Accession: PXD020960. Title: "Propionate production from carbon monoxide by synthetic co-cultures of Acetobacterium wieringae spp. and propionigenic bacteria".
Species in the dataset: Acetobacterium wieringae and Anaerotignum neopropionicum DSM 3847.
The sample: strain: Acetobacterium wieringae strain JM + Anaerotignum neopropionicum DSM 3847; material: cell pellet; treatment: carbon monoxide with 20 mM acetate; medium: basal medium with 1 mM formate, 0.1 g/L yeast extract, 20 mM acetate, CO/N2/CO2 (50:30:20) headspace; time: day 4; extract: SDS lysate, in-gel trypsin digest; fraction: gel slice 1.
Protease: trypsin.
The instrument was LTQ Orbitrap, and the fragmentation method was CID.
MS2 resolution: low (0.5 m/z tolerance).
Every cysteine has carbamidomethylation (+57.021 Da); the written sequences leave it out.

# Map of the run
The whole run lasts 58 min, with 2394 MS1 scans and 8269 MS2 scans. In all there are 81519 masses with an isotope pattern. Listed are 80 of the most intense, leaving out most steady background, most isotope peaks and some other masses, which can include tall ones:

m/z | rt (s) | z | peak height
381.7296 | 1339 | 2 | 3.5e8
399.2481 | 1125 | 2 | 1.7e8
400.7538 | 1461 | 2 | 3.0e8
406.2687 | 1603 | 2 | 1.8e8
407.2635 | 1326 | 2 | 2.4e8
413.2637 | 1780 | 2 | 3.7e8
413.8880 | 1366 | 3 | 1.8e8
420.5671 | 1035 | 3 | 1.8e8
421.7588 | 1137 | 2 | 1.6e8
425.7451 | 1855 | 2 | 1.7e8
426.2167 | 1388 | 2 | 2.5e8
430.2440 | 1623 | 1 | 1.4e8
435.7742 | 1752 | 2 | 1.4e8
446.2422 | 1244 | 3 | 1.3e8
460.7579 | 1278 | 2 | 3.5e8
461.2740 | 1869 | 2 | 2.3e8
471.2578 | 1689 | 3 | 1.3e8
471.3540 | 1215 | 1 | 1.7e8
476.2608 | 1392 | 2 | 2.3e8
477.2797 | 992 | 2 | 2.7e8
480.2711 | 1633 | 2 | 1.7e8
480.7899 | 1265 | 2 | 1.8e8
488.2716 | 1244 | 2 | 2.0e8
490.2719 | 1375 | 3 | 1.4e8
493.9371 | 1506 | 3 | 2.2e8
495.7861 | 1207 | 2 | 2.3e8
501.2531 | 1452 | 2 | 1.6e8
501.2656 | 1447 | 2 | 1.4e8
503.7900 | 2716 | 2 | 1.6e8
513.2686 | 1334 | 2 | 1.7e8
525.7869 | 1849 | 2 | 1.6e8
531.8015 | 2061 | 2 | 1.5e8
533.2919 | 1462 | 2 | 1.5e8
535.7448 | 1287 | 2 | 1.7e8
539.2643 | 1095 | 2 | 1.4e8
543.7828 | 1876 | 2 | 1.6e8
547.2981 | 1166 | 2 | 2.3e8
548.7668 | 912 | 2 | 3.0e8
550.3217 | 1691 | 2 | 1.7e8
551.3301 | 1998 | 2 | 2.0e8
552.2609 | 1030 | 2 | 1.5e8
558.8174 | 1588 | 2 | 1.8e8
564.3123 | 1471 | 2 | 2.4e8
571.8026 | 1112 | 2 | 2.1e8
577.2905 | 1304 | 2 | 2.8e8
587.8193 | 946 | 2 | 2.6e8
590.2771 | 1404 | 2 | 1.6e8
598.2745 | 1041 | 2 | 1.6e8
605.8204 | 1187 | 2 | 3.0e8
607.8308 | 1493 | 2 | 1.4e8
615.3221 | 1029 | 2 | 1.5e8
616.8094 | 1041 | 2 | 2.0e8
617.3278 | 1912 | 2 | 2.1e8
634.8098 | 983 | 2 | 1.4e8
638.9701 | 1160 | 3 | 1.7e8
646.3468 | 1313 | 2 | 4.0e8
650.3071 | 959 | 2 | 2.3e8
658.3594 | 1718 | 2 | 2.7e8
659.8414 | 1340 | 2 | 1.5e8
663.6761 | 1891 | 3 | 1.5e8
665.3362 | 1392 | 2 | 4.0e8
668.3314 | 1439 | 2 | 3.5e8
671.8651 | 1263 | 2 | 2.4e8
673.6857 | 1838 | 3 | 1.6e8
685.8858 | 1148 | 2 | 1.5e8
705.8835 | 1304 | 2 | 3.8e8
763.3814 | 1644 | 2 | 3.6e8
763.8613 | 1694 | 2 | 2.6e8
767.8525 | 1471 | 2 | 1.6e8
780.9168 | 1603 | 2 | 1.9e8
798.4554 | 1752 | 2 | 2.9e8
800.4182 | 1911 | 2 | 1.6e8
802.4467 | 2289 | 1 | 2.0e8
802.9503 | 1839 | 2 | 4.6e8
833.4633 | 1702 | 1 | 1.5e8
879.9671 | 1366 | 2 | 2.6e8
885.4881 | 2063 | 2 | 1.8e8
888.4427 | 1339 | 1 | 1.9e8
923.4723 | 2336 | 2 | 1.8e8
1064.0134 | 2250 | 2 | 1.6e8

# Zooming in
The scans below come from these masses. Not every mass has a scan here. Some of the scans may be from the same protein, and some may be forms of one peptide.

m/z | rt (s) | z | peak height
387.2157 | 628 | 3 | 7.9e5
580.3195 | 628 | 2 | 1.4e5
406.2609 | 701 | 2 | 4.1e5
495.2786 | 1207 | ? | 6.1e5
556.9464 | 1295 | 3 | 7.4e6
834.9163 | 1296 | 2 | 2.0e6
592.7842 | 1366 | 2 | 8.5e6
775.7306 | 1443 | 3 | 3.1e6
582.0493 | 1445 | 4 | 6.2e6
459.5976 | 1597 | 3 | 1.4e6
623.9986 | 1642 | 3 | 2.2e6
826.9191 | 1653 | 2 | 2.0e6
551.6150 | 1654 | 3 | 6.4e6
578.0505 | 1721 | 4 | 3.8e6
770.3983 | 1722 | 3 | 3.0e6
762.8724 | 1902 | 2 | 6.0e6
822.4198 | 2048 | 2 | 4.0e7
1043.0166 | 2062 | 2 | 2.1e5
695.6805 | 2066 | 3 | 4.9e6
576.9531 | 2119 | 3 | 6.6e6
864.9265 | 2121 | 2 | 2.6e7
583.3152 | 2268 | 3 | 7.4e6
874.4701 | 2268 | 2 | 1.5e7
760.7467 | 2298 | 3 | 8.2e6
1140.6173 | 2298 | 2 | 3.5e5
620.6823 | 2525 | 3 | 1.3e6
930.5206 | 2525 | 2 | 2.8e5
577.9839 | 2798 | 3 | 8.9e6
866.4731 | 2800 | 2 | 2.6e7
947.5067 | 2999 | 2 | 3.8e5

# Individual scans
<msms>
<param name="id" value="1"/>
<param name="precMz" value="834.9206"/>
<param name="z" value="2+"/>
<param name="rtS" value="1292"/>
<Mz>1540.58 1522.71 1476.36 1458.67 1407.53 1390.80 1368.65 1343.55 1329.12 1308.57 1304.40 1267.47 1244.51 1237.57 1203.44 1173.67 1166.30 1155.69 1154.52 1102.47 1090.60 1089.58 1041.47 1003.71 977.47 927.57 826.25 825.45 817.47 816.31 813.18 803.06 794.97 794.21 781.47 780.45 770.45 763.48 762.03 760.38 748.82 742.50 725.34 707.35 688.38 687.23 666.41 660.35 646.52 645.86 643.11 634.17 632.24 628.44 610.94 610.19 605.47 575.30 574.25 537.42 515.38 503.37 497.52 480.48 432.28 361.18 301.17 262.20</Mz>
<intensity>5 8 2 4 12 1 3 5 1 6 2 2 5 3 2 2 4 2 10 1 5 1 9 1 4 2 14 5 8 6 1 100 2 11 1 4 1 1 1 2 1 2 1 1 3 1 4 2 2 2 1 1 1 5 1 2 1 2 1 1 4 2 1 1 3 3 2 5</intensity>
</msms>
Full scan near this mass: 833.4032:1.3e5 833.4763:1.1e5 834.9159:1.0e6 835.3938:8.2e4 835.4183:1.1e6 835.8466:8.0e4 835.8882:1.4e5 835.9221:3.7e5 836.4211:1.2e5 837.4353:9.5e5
Putative peptide: KGDTILNM[Oxidation]NYAAVDK - confident
Source protein: Pyruvate:ferredoxin oxidoreductase (nifJ_3, A0A136WEC6, Anaerotignum neopropionicum)
Ions assigned: 262.20 (y2), 361.18 (y3), 432.28 (y4), 666.41 (y6), 780.45 (y7), 1041.47 (y9), 1154.52 (y10), 1267.47 (y11), 1368.65 (y12), 1540.58 (y14), 301.17 (b3), 515.38 (b5), 628.44 (b6), 1237.57 (b11), 1308.57 (b12), 1407.53 (b13), 826.25 (prec-H2O++), 781.47 (y7 M+1), 1155.69 (y10 M+1)

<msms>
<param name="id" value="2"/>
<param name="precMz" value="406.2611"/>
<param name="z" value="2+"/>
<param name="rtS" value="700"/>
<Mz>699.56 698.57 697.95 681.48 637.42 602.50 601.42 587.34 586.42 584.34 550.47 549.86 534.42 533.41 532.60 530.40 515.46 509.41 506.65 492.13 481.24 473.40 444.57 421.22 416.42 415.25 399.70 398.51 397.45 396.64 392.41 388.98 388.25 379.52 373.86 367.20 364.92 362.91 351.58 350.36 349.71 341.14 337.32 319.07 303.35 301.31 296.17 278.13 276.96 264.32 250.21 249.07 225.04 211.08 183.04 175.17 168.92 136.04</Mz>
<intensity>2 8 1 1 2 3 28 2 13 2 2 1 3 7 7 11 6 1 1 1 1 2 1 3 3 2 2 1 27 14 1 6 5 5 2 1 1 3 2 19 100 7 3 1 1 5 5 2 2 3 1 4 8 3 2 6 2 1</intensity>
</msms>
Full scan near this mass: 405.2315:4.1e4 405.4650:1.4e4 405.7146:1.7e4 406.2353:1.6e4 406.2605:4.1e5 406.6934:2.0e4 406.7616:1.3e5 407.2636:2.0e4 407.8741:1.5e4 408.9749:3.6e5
Putative peptide: LPANLKR - confident
Source protein: Pyruvate:ferredoxin oxidoreductase (nifJ_3, A0A136WEC6, Anaerotignum neopropionicum)
Ions assigned: 175.17 (y1), 416.42 (y3), 530.40 (y4), 601.42 (y5), 301.31 (y5++), 698.57 (y6), 349.71 (y6++), 211.08 (b2), 637.42 (b6), 264.32 (b3-H2O), 397.45 (prec-H2O++), 602.50 (y5 M+1), 699.56 (y6 M+1)

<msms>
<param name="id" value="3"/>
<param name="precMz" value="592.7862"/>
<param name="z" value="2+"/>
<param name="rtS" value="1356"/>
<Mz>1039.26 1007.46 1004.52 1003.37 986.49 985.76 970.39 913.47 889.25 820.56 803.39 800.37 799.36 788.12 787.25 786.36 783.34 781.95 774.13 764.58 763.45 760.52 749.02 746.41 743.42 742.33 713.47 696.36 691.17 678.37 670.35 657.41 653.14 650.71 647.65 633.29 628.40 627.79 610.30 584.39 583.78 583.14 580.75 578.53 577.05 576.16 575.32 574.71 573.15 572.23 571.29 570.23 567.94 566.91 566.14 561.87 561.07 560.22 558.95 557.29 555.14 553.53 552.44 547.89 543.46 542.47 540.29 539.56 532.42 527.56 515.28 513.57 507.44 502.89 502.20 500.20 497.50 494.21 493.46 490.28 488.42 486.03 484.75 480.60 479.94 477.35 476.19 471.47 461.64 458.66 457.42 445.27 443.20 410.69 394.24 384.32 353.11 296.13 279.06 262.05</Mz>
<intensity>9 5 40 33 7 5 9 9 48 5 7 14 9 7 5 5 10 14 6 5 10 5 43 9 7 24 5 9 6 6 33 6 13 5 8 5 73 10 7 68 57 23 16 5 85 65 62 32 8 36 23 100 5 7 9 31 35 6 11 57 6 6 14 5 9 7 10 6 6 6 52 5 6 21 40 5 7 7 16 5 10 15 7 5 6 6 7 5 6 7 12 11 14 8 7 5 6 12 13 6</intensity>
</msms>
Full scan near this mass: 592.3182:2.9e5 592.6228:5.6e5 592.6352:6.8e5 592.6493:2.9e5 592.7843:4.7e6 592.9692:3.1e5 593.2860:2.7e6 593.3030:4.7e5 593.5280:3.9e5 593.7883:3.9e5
Compared with scan 1, the neutral mass is about 484.27 Da lighter. Shared peaks include scan 1's b5 and b6. Shifted by that mass: that scan's y7 to 296.13 (y2 here), y9 to 557.29 (y4 here), y10 to 670.35 (y5 here), y11 to 783.34 (y6 here).
Putative peptide: KGDTILNM[Oxidation]NY - confident
Source protein: Pyruvate:ferredoxin oxidoreductase (nifJ_3, A0A136WEC6, Anaerotignum neopropionicum)
Ions assigned: 296.13 (y2), 443.20 (y3), 557.29 (y4), 670.35 (y5), 783.34 (y6), 515.28 (b5), 628.40 (b6), 742.33 (b7), 889.25 (b8), 445.27 (b8++), 1003.37 (b9), 502.20 (b9++), 279.06 (y2-NH3), 384.32 (b4-H2O), 610.30 (b6-H2O), 986.49 (b9-NH3), 583.78 (prec-H2O++), 743.42 (b7 M+1)

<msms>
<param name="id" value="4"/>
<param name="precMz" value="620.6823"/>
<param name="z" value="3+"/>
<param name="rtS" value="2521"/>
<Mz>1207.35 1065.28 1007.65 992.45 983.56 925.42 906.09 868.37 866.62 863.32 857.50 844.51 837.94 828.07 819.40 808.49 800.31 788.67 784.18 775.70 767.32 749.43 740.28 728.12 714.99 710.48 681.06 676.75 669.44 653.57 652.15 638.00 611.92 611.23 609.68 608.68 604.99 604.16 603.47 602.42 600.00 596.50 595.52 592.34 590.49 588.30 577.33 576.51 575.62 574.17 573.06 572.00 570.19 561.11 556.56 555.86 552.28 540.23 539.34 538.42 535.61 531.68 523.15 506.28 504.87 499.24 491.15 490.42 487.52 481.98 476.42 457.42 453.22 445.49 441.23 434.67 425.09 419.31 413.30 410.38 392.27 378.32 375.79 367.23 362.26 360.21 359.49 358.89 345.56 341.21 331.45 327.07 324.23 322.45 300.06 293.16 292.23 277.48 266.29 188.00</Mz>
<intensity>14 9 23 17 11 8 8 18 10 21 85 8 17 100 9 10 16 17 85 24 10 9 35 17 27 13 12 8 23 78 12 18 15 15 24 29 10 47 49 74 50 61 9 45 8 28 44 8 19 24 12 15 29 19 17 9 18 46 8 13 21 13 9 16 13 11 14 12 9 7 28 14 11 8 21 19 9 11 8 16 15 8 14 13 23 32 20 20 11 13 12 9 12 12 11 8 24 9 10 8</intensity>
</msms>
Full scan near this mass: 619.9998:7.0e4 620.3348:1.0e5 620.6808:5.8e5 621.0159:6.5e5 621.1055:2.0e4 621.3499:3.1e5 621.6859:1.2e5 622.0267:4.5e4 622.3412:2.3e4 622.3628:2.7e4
Putative peptide: KLANIIPIEQAVEYMK - confident
Source protein: Pyruvate:ferredoxin oxidoreductase (nifJ_3, A0A136WEC6, Anaerotignum neopropionicum)
Ions assigned: 441.23 (y3), 570.19 (y4), 669.44 (y5), 740.28 (y6), 868.37 (y7), 499.24 (y8++), 555.86 (y9++), 604.16 (y10++), 866.62 (y15++), 540.23 (b5), 653.57 (b6), 375.79 (b7++), 992.45 (b9), 561.11 (b10++), 596.50 (b11++), 710.48 (b13++), 857.50 (b15++)

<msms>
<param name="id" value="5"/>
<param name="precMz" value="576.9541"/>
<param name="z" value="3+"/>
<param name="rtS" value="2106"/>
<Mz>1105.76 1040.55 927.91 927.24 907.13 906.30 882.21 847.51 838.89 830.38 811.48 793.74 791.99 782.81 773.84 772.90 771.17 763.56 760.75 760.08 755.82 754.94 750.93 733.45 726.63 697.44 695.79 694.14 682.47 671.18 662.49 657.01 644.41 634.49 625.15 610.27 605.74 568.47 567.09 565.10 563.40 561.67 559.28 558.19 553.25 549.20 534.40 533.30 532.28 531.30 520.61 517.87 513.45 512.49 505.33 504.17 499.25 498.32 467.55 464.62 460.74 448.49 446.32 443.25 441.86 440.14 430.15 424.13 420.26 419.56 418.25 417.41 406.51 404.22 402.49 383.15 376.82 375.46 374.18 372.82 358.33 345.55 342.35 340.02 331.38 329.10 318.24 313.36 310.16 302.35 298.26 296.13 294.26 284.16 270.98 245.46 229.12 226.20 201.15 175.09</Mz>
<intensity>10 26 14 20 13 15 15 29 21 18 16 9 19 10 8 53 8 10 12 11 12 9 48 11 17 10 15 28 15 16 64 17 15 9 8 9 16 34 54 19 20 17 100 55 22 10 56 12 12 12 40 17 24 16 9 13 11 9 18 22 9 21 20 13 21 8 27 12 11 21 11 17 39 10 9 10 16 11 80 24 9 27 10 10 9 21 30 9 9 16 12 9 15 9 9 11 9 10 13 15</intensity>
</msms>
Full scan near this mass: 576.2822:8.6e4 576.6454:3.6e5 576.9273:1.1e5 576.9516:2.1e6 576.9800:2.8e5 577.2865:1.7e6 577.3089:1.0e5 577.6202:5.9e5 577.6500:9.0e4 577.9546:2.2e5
Putative peptide: VEIPADWANAVDTEAK - confident
Source protein: Pyruvate:ferredoxin oxidoreductase (nifJ_3, A0A136WEC6, Anaerotignum neopropionicum)
Ions assigned: 448.49 (y4), 563.40 (y5), 662.49 (y6), 733.45 (y7), 847.51 (y8), 750.93 (y14++), 229.12 (b2), 342.35 (b3), 811.48 (b7), 406.51 (b7++), 441.86 (b8++), 534.40 (b10++), 791.99 (b15++), 201.15 (a2 or y2-NH3)

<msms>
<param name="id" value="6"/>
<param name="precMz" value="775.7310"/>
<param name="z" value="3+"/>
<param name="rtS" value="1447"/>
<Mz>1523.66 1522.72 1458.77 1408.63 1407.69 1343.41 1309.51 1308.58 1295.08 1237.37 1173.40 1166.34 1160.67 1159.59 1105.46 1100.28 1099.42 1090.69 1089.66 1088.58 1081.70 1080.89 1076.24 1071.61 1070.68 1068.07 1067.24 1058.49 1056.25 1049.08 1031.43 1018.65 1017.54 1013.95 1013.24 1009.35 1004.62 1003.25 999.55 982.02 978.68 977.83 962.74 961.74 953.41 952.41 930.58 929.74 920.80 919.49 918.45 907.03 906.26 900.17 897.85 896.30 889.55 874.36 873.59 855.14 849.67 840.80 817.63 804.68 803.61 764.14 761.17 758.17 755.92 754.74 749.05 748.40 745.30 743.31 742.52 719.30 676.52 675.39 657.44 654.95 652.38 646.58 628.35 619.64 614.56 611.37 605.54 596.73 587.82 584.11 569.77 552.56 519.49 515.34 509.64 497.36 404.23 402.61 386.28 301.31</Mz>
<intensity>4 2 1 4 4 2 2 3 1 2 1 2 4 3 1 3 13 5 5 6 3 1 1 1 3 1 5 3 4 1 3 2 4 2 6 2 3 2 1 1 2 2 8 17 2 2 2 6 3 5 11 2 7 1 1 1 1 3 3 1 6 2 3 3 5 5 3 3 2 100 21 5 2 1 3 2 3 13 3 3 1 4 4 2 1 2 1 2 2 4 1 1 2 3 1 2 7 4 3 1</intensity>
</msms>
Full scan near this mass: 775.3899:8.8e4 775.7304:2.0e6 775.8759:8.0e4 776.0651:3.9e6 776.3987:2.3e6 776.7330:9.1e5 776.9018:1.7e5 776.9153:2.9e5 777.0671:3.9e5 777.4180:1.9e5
Against scan 1, the neutral mass is about 656.34 Da heavier. The peaks in common include scan 1's b5, b6, b12 and b13. Moved by the same mass: scan 1's y2 to 918.45 (y9 here), y3 to 1017.54 (y10 here), y4 to 1088.58 (y11 here).
Putative peptide: KGDTILNM[Oxidation]NYAAVDKGVDGTVK - confident
Source protein: Pyruvate:ferredoxin oxidoreductase (nifJ_3, A0A136WEC6, Anaerotignum neopropionicum)
Ions assigned: 404.23 (y4), 675.39 (y7), 918.45 (y9), 1017.54 (y10), 1088.58 (y11), 1159.59 (y12), 1013.24 (y19++), 1099.42 (y21++), 515.34 (b5), 628.35 (b6), 742.52 (b7), 1308.58 (b12), 654.95 (b12++), 1407.69 (b13), 1522.72 (b14), 961.74 (b18++), 386.28 (y4-H2O), 611.37 (b6-NH3), 676.52 (y7 M+1), 919.49 (y9 M+1), 1018.65 (y10 M+1), 1089.66 (y11 M+1), 1309.51 (b12 M+1), 1408.63 (b13 M+1)

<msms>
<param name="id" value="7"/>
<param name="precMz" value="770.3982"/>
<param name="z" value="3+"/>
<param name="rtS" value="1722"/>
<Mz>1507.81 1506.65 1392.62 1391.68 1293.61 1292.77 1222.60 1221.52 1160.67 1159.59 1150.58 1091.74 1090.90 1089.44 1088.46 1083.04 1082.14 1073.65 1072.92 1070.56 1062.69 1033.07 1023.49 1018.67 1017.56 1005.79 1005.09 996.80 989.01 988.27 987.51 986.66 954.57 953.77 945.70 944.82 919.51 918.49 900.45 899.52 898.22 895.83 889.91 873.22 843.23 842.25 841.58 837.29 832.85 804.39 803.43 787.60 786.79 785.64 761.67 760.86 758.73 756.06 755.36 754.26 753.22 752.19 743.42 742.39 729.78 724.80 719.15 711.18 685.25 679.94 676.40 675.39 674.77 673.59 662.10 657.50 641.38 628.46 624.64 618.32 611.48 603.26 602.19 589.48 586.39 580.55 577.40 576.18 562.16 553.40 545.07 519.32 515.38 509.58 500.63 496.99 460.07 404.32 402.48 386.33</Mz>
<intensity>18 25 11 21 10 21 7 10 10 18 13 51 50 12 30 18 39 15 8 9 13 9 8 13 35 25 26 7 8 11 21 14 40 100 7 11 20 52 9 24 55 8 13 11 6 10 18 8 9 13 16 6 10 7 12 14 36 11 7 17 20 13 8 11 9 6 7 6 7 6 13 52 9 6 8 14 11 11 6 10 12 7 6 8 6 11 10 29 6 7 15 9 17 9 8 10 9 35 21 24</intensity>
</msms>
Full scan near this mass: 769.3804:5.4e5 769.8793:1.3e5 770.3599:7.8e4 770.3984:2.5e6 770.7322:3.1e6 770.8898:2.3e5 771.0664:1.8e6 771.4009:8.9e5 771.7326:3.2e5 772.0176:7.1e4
Against scan 6, this peptide measures about 16.00 Da lighter. Recurring here: scan 6's b6, b7, y4, y7, y9, y10, y11 and y12. Moved by the same mass, divided by the ion's charge: scan 6's b12 to 1292.77, b13 to 1391.68, b14 to 1506.65, b18++ to 953.77, y19++ to 1005.09.
Putative peptide: KGDTILNMNYAAVDKGVDGTVK - confident
Source protein: Pyruvate:ferredoxin oxidoreductase (nifJ_3, A0A136WEC6, Anaerotignum neopropionicum)
Ions assigned: 404.32 (y4), 519.32 (y5), 618.32 (y6), 675.39 (y7), 803.43 (y8), 402.48 (y8++), 918.49 (y9), 1017.56 (y10), 1088.46 (y11), 545.07 (y11++), 1159.59 (y12), 580.55 (y12++), 662.10 (y13++), 719.15 (y14++), 841.58 (y16++), 898.22 (y17++), 1005.09 (y19++), 1062.69 (y20++), 1090.90 (y21++), 515.38 (b5), 628.46 (b6), 742.39 (b7), 987.51 (b9), 1150.58 (b10), 1221.52 (b11), 611.48 (b11++), 1292.77 (b12), 1391.68 (b13), 1506.65 (b14), 953.77 (b18++), 1082.14 (b21++), 1023.49 (b20-H2O++), 676.40 (y7 M+1), 919.51 (y9 M+1), 1018.67 (y10 M+1), 1089.44 (y11 M+1), 1160.67 (y12 M+1), 1222.60 (b11 M+1), 1293.61 (b12 M+1), 1392.62 (b13 M+1), 1507.81 (b14 M+1)

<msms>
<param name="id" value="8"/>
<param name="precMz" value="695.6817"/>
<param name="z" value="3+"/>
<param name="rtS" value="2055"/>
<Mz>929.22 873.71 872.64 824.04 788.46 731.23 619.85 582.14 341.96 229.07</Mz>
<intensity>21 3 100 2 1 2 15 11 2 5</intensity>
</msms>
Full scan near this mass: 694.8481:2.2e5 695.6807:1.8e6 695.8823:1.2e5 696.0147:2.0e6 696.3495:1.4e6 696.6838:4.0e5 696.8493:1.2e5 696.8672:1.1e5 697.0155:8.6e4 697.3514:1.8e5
Compared with scan 5, this peptide measures about 356.18 Da heavier. The peaks in common include scan 5's b2 and b3. Moved by the same mass, divided by the ion's charge: scan 5's y14++ to 929.22 (y17++ here).
Putative peptide: VEIPADWANAVDTEAKAER - fairly confident
Source protein: Pyruvate:ferredoxin oxidoreductase (nifJ_3, A0A136WEC6, Anaerotignum neopropionicum)
Ions assigned: 872.64 (y16++), 582.14 (y16+++), 929.22 (y17++), 619.85 (y17+++), 229.07 (b2), 341.96 (b3)

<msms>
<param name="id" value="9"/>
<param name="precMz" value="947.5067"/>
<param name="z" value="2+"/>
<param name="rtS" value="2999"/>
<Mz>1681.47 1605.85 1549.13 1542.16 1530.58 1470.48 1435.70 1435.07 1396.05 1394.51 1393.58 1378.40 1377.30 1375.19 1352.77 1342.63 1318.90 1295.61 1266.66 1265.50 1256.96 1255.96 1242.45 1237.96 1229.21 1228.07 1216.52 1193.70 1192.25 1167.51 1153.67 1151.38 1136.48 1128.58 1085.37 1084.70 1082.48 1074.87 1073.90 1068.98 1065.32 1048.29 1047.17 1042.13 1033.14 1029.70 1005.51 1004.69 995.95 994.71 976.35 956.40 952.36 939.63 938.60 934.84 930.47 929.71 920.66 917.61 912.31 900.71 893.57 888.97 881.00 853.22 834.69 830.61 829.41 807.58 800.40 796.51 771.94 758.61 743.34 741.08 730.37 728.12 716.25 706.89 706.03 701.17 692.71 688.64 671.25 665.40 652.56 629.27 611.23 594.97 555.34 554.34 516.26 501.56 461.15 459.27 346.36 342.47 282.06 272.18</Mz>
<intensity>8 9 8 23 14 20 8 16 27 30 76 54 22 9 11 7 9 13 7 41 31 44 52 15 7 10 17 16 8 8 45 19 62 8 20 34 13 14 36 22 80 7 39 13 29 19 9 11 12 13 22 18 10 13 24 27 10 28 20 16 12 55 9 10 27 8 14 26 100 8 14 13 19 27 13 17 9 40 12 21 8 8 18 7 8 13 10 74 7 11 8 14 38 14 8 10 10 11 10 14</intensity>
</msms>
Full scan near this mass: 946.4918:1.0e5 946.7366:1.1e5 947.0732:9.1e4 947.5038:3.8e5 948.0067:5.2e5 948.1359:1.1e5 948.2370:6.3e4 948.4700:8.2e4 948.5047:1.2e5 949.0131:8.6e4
Putative peptide: FYIIDGTAIAAEIGLGNR - confident
Source protein: Pyruvate:ferredoxin oxidoreductase (nifJ_3, A0A136WEC6, Anaerotignum neopropionicum)
Ions assigned: 459.27 (y4), 516.26 (y5), 629.27 (y6), 829.41 (y8), 900.71 (y9), 1084.70 (y11), 1242.45 (y13), 1065.32 (b10), 1136.48 (b11), 1265.50 (b12), 1378.40 (b13), 1435.70 (b14), 1605.85 (b16), 611.23 (y6-H2O), 1167.51 (y12-H2O), 976.35 (b9-H2O), 1530.58 (b15-H2O), 853.22 (a8), 938.60 (prec-H2O++), 830.61 (y8 M+1), 1266.66 (b12 M+1)

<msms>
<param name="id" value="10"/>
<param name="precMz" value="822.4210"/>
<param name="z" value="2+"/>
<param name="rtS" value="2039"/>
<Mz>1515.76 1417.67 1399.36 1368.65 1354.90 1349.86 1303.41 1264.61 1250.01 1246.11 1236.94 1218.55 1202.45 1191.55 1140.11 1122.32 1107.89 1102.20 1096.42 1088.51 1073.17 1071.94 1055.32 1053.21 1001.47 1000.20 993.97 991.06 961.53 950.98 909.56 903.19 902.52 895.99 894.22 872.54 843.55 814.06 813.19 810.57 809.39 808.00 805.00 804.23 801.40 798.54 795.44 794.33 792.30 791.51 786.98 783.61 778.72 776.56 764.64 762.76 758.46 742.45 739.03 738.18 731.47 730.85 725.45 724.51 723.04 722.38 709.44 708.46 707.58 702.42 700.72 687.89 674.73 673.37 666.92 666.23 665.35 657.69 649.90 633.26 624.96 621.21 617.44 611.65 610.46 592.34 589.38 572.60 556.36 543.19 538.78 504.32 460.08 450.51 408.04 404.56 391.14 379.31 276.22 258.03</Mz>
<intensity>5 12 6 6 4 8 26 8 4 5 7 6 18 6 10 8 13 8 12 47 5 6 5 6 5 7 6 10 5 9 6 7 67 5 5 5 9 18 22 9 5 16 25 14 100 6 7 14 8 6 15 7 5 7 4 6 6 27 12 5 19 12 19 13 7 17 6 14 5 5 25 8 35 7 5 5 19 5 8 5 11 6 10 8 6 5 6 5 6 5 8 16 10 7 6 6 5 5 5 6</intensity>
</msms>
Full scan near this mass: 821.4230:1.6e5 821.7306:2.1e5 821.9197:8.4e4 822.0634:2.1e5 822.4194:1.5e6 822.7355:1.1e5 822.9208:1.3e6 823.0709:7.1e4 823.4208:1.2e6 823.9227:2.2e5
Putative peptide: LLNTNWTPAELDEK - confident
Source protein: Pyruvate:ferredoxin oxidoreductase (nifJ_3, A0A136WEC6, Anaerotignum neopropionicum)
Ions assigned: 276.22 (y2), 391.14 (y3), 504.32 (y4), 633.26 (y5), 801.40 (y7), 902.52 (y8), 1088.51 (y9), 1202.45 (y10), 1303.41 (y11), 1417.67 (y12), 556.36 (b5), 742.45 (b6), 843.55 (b7), 1368.65 (b12), 724.51 (b6-H2O), 725.45 (b6-NH3)

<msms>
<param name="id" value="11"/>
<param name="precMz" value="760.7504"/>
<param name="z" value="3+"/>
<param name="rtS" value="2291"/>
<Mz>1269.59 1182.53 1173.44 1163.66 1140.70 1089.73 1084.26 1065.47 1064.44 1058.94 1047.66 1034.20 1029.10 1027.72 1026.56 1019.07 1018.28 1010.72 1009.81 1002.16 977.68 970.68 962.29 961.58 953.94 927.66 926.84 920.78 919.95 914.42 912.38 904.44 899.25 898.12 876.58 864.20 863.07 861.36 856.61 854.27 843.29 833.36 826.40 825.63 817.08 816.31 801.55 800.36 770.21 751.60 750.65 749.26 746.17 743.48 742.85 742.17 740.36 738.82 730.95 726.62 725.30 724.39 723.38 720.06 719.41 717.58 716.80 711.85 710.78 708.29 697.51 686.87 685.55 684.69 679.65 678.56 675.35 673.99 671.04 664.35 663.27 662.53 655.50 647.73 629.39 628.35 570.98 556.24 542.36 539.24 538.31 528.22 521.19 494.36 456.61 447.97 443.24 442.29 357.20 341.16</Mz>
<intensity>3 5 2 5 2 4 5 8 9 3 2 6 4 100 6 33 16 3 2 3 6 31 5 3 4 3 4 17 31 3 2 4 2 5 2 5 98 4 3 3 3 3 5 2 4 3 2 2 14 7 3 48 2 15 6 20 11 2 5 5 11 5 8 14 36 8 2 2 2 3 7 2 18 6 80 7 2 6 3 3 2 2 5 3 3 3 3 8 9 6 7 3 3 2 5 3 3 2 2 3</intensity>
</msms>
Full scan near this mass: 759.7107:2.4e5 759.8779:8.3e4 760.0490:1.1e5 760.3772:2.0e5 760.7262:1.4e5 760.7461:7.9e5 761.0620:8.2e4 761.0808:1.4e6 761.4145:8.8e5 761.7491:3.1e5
Relative to scan 10, the neutral mass is about 636.40 Da heavier. Recurring here: scan 10's b5 and b6. Moved by the same mass: that scan's y5 to 1269.59 (y11 here).
Putative peptide: LLNTNWTPAELDEKLPANLK - confident
Source protein: Pyruvate:ferredoxin oxidoreductase (nifJ_3, A0A136WEC6, Anaerotignum neopropionicum)
Ions assigned: 542.36 (y5), 655.50 (y6), 1269.59 (y11), 719.41 (y13++), 770.21 (y14++), 863.07 (y15++), 919.95 (y16++), 970.68 (y17++), 723.38 (y19+++), 341.16 (b3), 442.29 (b4), 556.24 (b5), 742.17 (b6), 749.26 (b13++), 725.30 (b6-NH3), 740.36 (b13-H2O++), 1027.72 (y18++ or y9)

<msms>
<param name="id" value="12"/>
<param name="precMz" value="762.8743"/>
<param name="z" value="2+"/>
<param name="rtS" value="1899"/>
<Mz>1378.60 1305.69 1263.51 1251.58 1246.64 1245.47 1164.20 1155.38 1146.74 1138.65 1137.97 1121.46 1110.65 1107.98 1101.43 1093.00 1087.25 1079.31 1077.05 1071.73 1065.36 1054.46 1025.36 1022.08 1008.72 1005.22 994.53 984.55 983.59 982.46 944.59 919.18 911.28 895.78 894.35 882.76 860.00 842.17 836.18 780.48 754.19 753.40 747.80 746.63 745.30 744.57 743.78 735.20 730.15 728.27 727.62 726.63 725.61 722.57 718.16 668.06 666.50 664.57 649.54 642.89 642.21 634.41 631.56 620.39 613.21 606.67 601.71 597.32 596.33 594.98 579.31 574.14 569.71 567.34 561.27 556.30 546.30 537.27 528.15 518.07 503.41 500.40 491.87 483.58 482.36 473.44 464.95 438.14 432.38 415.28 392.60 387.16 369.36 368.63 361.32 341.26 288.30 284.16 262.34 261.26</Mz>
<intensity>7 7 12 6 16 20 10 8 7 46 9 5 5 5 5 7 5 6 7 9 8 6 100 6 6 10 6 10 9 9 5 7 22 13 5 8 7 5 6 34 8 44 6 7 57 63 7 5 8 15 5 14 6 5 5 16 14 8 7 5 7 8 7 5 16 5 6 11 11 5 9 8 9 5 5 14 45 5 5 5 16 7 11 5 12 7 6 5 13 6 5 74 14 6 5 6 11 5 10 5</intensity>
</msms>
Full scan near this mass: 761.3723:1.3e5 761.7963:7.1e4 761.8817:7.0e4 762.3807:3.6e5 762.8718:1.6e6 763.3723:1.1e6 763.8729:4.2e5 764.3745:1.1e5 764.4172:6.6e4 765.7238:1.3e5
Against scan 1, this peptide measures about 144.09 Da lighter. Shared peaks include that scan's y2, y3, y4, y6 and y7. Moved by the same mass: scan 1's b13 to 1263.51 (b12 here).
Putative peptide: GDTILNMNYAAVDK - confident
Source protein: Pyruvate:ferredoxin oxidoreductase (nifJ_3, A0A136WEC6, Anaerotignum neopropionicum)
Ions assigned: 262.34 (y2), 361.32 (y3), 432.38 (y4), 503.41 (y5), 666.50 (y6), 780.48 (y7), 911.28 (y8), 1025.36 (y9), 1138.65 (y10), 569.71 (y10++), 1251.58 (y11), 387.16 (b4), 500.40 (b5), 745.30 (b7), 1263.51 (b12), 1378.60 (b13), 415.28 (y4-NH3), 894.35 (y8-NH3), 1121.46 (y10-NH3), 668.06 (y12-H2O++), 369.36 (b4-H2O), 482.36 (b5-H2O), 596.33 (b6-H2O), 728.27 (b7-NH3), 994.53 (a9), 753.40 (prec-H2O++)

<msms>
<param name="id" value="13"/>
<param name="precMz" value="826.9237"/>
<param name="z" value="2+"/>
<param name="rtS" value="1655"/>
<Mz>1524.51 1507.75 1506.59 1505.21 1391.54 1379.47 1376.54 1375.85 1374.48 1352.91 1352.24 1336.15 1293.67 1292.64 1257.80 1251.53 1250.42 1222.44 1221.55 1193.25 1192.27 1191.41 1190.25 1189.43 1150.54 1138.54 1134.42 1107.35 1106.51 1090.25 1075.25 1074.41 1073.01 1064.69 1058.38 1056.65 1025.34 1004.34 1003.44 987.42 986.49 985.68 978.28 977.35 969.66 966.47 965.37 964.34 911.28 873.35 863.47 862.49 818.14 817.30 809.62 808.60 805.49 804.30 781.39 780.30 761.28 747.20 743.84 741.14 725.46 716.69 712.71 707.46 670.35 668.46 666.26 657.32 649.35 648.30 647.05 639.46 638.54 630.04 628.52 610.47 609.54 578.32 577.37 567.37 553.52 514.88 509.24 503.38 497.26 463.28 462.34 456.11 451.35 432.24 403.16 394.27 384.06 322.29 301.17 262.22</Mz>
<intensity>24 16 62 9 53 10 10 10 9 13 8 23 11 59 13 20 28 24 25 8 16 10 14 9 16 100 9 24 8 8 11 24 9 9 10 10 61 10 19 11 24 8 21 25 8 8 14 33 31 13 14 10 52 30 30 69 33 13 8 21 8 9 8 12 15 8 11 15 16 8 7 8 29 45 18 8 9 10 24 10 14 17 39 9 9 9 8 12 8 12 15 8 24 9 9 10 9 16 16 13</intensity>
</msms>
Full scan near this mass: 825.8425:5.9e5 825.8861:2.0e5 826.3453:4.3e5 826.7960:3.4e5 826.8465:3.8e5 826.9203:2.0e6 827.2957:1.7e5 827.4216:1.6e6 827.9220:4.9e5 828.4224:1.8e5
Relative to scan 1, the neutral mass is about 15.99 Da lighter. Recurring here: scan 1's b3, y2, y4, y6 and y7. Shifted by that mass: that scan's b11 to 1221.55, b12 to 1292.64, b13 to 1391.54, y9 to 1025.34, y10 to 1138.54.
Putative peptide: KGDTILNMNYAAVDK - confident
Source protein: Pyruvate:ferredoxin oxidoreductase (nifJ_3, A0A136WEC6, Anaerotignum neopropionicum)
Ions assigned: 262.22 (y2), 432.24 (y4), 666.26 (y6), 780.30 (y7), 911.28 (y8), 456.11 (y8++), 1025.34 (y9), 1138.54 (y10), 1524.51 (y14), 301.17 (b3), 873.35 (b8), 1150.54 (b10), 1221.55 (b11), 1292.64 (b12), 1391.54 (b13), 1506.59 (b14), 384.06 (b4-H2O), 497.26 (b5-H2O), 1374.48 (b13-NH3), 818.14 (prec-H2O++), 781.39 (y7 M+1), 1222.44 (b11 M+1), 1293.67 (b12 M+1), 1507.75 (b14 M+1)

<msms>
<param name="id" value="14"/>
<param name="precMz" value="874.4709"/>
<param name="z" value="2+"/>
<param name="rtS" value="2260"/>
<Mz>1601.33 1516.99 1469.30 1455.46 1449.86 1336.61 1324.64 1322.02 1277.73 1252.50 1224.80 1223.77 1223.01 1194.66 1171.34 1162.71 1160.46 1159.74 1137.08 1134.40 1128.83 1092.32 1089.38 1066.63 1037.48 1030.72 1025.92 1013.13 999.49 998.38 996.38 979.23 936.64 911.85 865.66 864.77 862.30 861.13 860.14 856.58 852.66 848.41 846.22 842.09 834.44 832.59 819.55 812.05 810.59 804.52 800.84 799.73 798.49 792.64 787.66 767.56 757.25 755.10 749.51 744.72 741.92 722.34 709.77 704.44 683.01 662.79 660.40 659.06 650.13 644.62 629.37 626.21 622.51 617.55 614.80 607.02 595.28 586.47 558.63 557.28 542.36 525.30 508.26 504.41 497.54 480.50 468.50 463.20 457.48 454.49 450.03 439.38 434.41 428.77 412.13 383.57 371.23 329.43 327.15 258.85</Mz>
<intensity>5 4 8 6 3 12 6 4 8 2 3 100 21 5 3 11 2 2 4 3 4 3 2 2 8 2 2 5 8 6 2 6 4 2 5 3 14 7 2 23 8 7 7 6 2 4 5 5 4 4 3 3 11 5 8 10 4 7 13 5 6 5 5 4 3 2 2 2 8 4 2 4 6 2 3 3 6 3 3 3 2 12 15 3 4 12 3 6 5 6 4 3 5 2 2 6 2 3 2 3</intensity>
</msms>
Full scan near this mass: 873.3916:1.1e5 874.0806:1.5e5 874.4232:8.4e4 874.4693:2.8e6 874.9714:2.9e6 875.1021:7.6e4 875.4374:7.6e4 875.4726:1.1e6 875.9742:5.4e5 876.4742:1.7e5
Putative peptide: LANIIPIEQAVEYM[Oxidation]K - confident
Source protein: Pyruvate:ferredoxin oxidoreductase (nifJ_3, A0A136WEC6, Anaerotignum neopropionicum)
Ions assigned: 586.47 (y4), 1223.77 (y10), 1336.61 (y11), 1449.86 (y12), 412.13 (b4), 525.30 (b5), 622.51 (b6), 1162.71 (b11), 996.38 (y8-NH3), 508.26 (b5-NH3), 1224.80 (y10 M+1)

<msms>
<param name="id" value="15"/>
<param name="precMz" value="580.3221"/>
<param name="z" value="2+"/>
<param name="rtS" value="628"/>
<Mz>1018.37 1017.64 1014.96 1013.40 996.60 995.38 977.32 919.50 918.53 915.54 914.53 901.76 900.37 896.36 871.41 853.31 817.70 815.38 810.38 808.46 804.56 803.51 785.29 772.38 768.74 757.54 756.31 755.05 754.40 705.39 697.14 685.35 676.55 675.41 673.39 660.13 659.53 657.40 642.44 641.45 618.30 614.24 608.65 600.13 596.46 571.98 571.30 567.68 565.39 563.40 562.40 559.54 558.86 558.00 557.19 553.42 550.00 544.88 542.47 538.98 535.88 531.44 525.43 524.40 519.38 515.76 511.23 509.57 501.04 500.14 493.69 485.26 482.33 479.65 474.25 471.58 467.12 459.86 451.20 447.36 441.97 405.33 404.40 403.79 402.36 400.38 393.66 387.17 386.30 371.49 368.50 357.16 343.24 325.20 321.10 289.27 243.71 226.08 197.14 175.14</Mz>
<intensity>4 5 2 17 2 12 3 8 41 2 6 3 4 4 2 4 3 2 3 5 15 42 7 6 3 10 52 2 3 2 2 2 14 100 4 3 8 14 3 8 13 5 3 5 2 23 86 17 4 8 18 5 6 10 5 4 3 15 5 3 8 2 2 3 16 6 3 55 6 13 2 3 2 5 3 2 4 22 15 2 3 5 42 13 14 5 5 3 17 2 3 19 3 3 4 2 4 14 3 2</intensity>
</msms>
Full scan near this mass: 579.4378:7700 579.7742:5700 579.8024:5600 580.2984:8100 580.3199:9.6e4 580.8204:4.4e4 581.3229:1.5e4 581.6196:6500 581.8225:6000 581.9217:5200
Compared with scan 7, this peptide measures about 1149.54 Da lighter. Recurring here: scan 7's y5, y6, y7, y8, y8++, y9, y10 and y11++. Shifted by that mass: scan 7's b14 to 357.16 (b4 here).
Putative peptide: AAVDKGVDGTVK - confident
Source protein: Pyruvate:ferredoxin oxidoreductase (nifJ_3, A0A136WEC6, Anaerotignum neopropionicum)
Ions assigned: 404.40 (y4), 519.38 (y5), 618.30 (y6), 675.41 (y7), 803.51 (y8), 402.36 (y8++), 918.53 (y9), 459.86 (y9++), 1017.64 (y10), 509.57 (y10++), 544.88 (y11++), 357.16 (b4), 485.26 (b5), 641.45 (b7), 756.31 (b8), 914.53 (b10), 1013.40 (b11), 386.30 (y4-H2O), 657.40 (y7-H2O), 571.30 (prec-H2O++), 405.33 (y4 M+1), 642.44 (b7 M+1), 676.55 (y7 M+1), 804.56 (y8 M+1), 915.54 (b10 M+1), 919.50 (y9 M+1)

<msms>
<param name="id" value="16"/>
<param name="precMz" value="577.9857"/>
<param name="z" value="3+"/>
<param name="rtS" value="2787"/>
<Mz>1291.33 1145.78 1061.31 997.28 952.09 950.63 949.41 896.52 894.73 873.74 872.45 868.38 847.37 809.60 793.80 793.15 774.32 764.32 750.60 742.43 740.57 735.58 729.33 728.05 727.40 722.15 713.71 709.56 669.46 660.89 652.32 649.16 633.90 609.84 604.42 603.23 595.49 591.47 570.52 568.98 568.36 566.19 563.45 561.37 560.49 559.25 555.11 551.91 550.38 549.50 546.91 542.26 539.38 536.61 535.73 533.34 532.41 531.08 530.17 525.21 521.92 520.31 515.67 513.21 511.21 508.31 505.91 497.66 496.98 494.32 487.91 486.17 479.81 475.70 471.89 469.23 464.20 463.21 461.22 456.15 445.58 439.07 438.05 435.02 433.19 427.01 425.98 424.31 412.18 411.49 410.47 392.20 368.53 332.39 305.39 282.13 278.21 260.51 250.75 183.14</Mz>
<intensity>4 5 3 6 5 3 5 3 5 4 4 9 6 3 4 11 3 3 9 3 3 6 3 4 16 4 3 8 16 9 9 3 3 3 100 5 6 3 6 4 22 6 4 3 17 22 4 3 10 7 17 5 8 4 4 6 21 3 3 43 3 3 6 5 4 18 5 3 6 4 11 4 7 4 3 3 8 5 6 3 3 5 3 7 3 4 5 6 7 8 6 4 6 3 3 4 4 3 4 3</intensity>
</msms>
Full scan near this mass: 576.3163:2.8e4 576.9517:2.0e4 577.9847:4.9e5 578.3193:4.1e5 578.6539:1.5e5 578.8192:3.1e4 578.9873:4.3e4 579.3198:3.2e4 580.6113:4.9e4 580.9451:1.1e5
Against scan 4, the neutral mass is about 128.09 Da lighter. Recurring here: that scan's y5, y7 and y10++. Shifted by that mass, divided by the ion's charge: that scan's b5 to 412.18 (b4 here), b6 to 525.21 (b5 here), b11++ to 532.41 (b10++ here), b15++ to 793.15 (b14++ here).
Putative peptide: LANIIPIEQAVEYMK - confident
Source protein: Pyruvate:ferredoxin oxidoreductase (nifJ_3, A0A136WEC6, Anaerotignum neopropionicum)
Ions assigned: 278.21 (y2), 669.46 (y5), 868.38 (y7), 997.28 (y8), 604.42 (y10++), 660.89 (y11++), 412.18 (b4), 525.21 (b5), 532.41 (b10++), 793.15 (b14++), 546.91 (y9-H2O++), 508.31 (b5-NH3), 487.91 (b9-H2O++)

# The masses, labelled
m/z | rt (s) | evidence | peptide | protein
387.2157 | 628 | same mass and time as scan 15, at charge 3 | AAVDKGVDGTVK | Pyruvate:ferredoxin oxidoreductase (A0A136WEC6)
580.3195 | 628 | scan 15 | AAVDKGVDGTVK | Pyruvate:ferredoxin oxidoreductase (A0A136WEC6)
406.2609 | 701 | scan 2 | LPANLKR | Pyruvate:ferredoxin oxidoreductase (A0A136WEC6)
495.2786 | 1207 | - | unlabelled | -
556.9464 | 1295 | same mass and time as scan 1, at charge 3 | KGDTILNM[Oxidation]NYAAVDK | Pyruvate:ferredoxin oxidoreductase (A0A136WEC6)
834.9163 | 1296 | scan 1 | KGDTILNM[Oxidation]NYAAVDK | Pyruvate:ferredoxin oxidoreductase (A0A136WEC6)
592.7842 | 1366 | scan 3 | KGDTILNM[Oxidation]NY | Pyruvate:ferredoxin oxidoreductase (A0A136WEC6)
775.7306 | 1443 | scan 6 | KGDTILNM[Oxidation]NYAAVDKGVDGTVK | Pyruvate:ferredoxin oxidoreductase (A0A136WEC6)
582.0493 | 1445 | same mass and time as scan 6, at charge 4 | KGDTILNM[Oxidation]NYAAVDKGVDGTVK | Pyruvate:ferredoxin oxidoreductase (A0A136WEC6)
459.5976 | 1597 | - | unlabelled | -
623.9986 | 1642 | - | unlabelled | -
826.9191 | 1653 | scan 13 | KGDTILNMNYAAVDK | Pyruvate:ferredoxin oxidoreductase (A0A136WEC6)
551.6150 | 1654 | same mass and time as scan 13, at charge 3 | KGDTILNMNYAAVDK | Pyruvate:ferredoxin oxidoreductase (A0A136WEC6)
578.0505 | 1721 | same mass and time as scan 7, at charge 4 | KGDTILNMNYAAVDKGVDGTVK | Pyruvate:ferredoxin oxidoreductase (A0A136WEC6)
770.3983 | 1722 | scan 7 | KGDTILNMNYAAVDKGVDGTVK | Pyruvate:ferredoxin oxidoreductase (A0A136WEC6)
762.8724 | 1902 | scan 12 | GDTILNMNYAAVDK | Pyruvate:ferredoxin oxidoreductase (A0A136WEC6)
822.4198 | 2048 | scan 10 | LLNTNWTPAELDEK | Pyruvate:ferredoxin oxidoreductase (A0A136WEC6)
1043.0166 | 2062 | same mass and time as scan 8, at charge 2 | VEIPADWANAVDTEAKAER | Pyruvate:ferredoxin oxidoreductase (A0A136WEC6)
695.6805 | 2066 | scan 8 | VEIPADWANAVDTEAKAER | Pyruvate:ferredoxin oxidoreductase (A0A136WEC6)
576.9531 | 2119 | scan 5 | VEIPADWANAVDTEAK | Pyruvate:ferredoxin oxidoreductase (A0A136WEC6)
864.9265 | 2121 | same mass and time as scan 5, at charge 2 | VEIPADWANAVDTEAK | Pyruvate:ferredoxin oxidoreductase (A0A136WEC6)
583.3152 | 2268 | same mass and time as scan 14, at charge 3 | LANIIPIEQAVEYM[Oxidation]K | Pyruvate:ferredoxin oxidoreductase (A0A136WEC6)
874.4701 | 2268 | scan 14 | LANIIPIEQAVEYM[Oxidation]K | Pyruvate:ferredoxin oxidoreductase (A0A136WEC6)
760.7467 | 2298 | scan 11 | LLNTNWTPAELDEKLPANLK | Pyruvate:ferredoxin oxidoreductase (A0A136WEC6)
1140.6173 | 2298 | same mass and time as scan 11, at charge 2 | LLNTNWTPAELDEKLPANLK | Pyruvate:ferredoxin oxidoreductase (A0A136WEC6)
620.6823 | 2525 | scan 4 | KLANIIPIEQAVEYMK | Pyruvate:ferredoxin oxidoreductase (A0A136WEC6)
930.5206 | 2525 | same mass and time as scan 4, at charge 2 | KLANIIPIEQAVEYMK | Pyruvate:ferredoxin oxidoreductase (A0A136WEC6)
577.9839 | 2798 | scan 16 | LANIIPIEQAVEYMK | Pyruvate:ferredoxin oxidoreductase (A0A136WEC6)
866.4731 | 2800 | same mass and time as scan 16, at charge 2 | LANIIPIEQAVEYMK | Pyruvate:ferredoxin oxidoreductase (A0A136WEC6)
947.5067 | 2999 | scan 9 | FYIIDGTAIAAEIGLGNR | Pyruvate:ferredoxin oxidoreductase (A0A136WEC6)

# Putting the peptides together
- Scans 1, 2, 3, 4, 5, 6, 7, 8, 9, 10, 11, 12, 13, 14, 15 and 16: 13 peptides of Pyruvate:ferredoxin oxidoreductase (nifJ_3, A0A136WEC6, Anaerotignum neopropionicum). These scans cover residues 511-531, 540-557, 568-583 and 593-633 of its 1175 residues.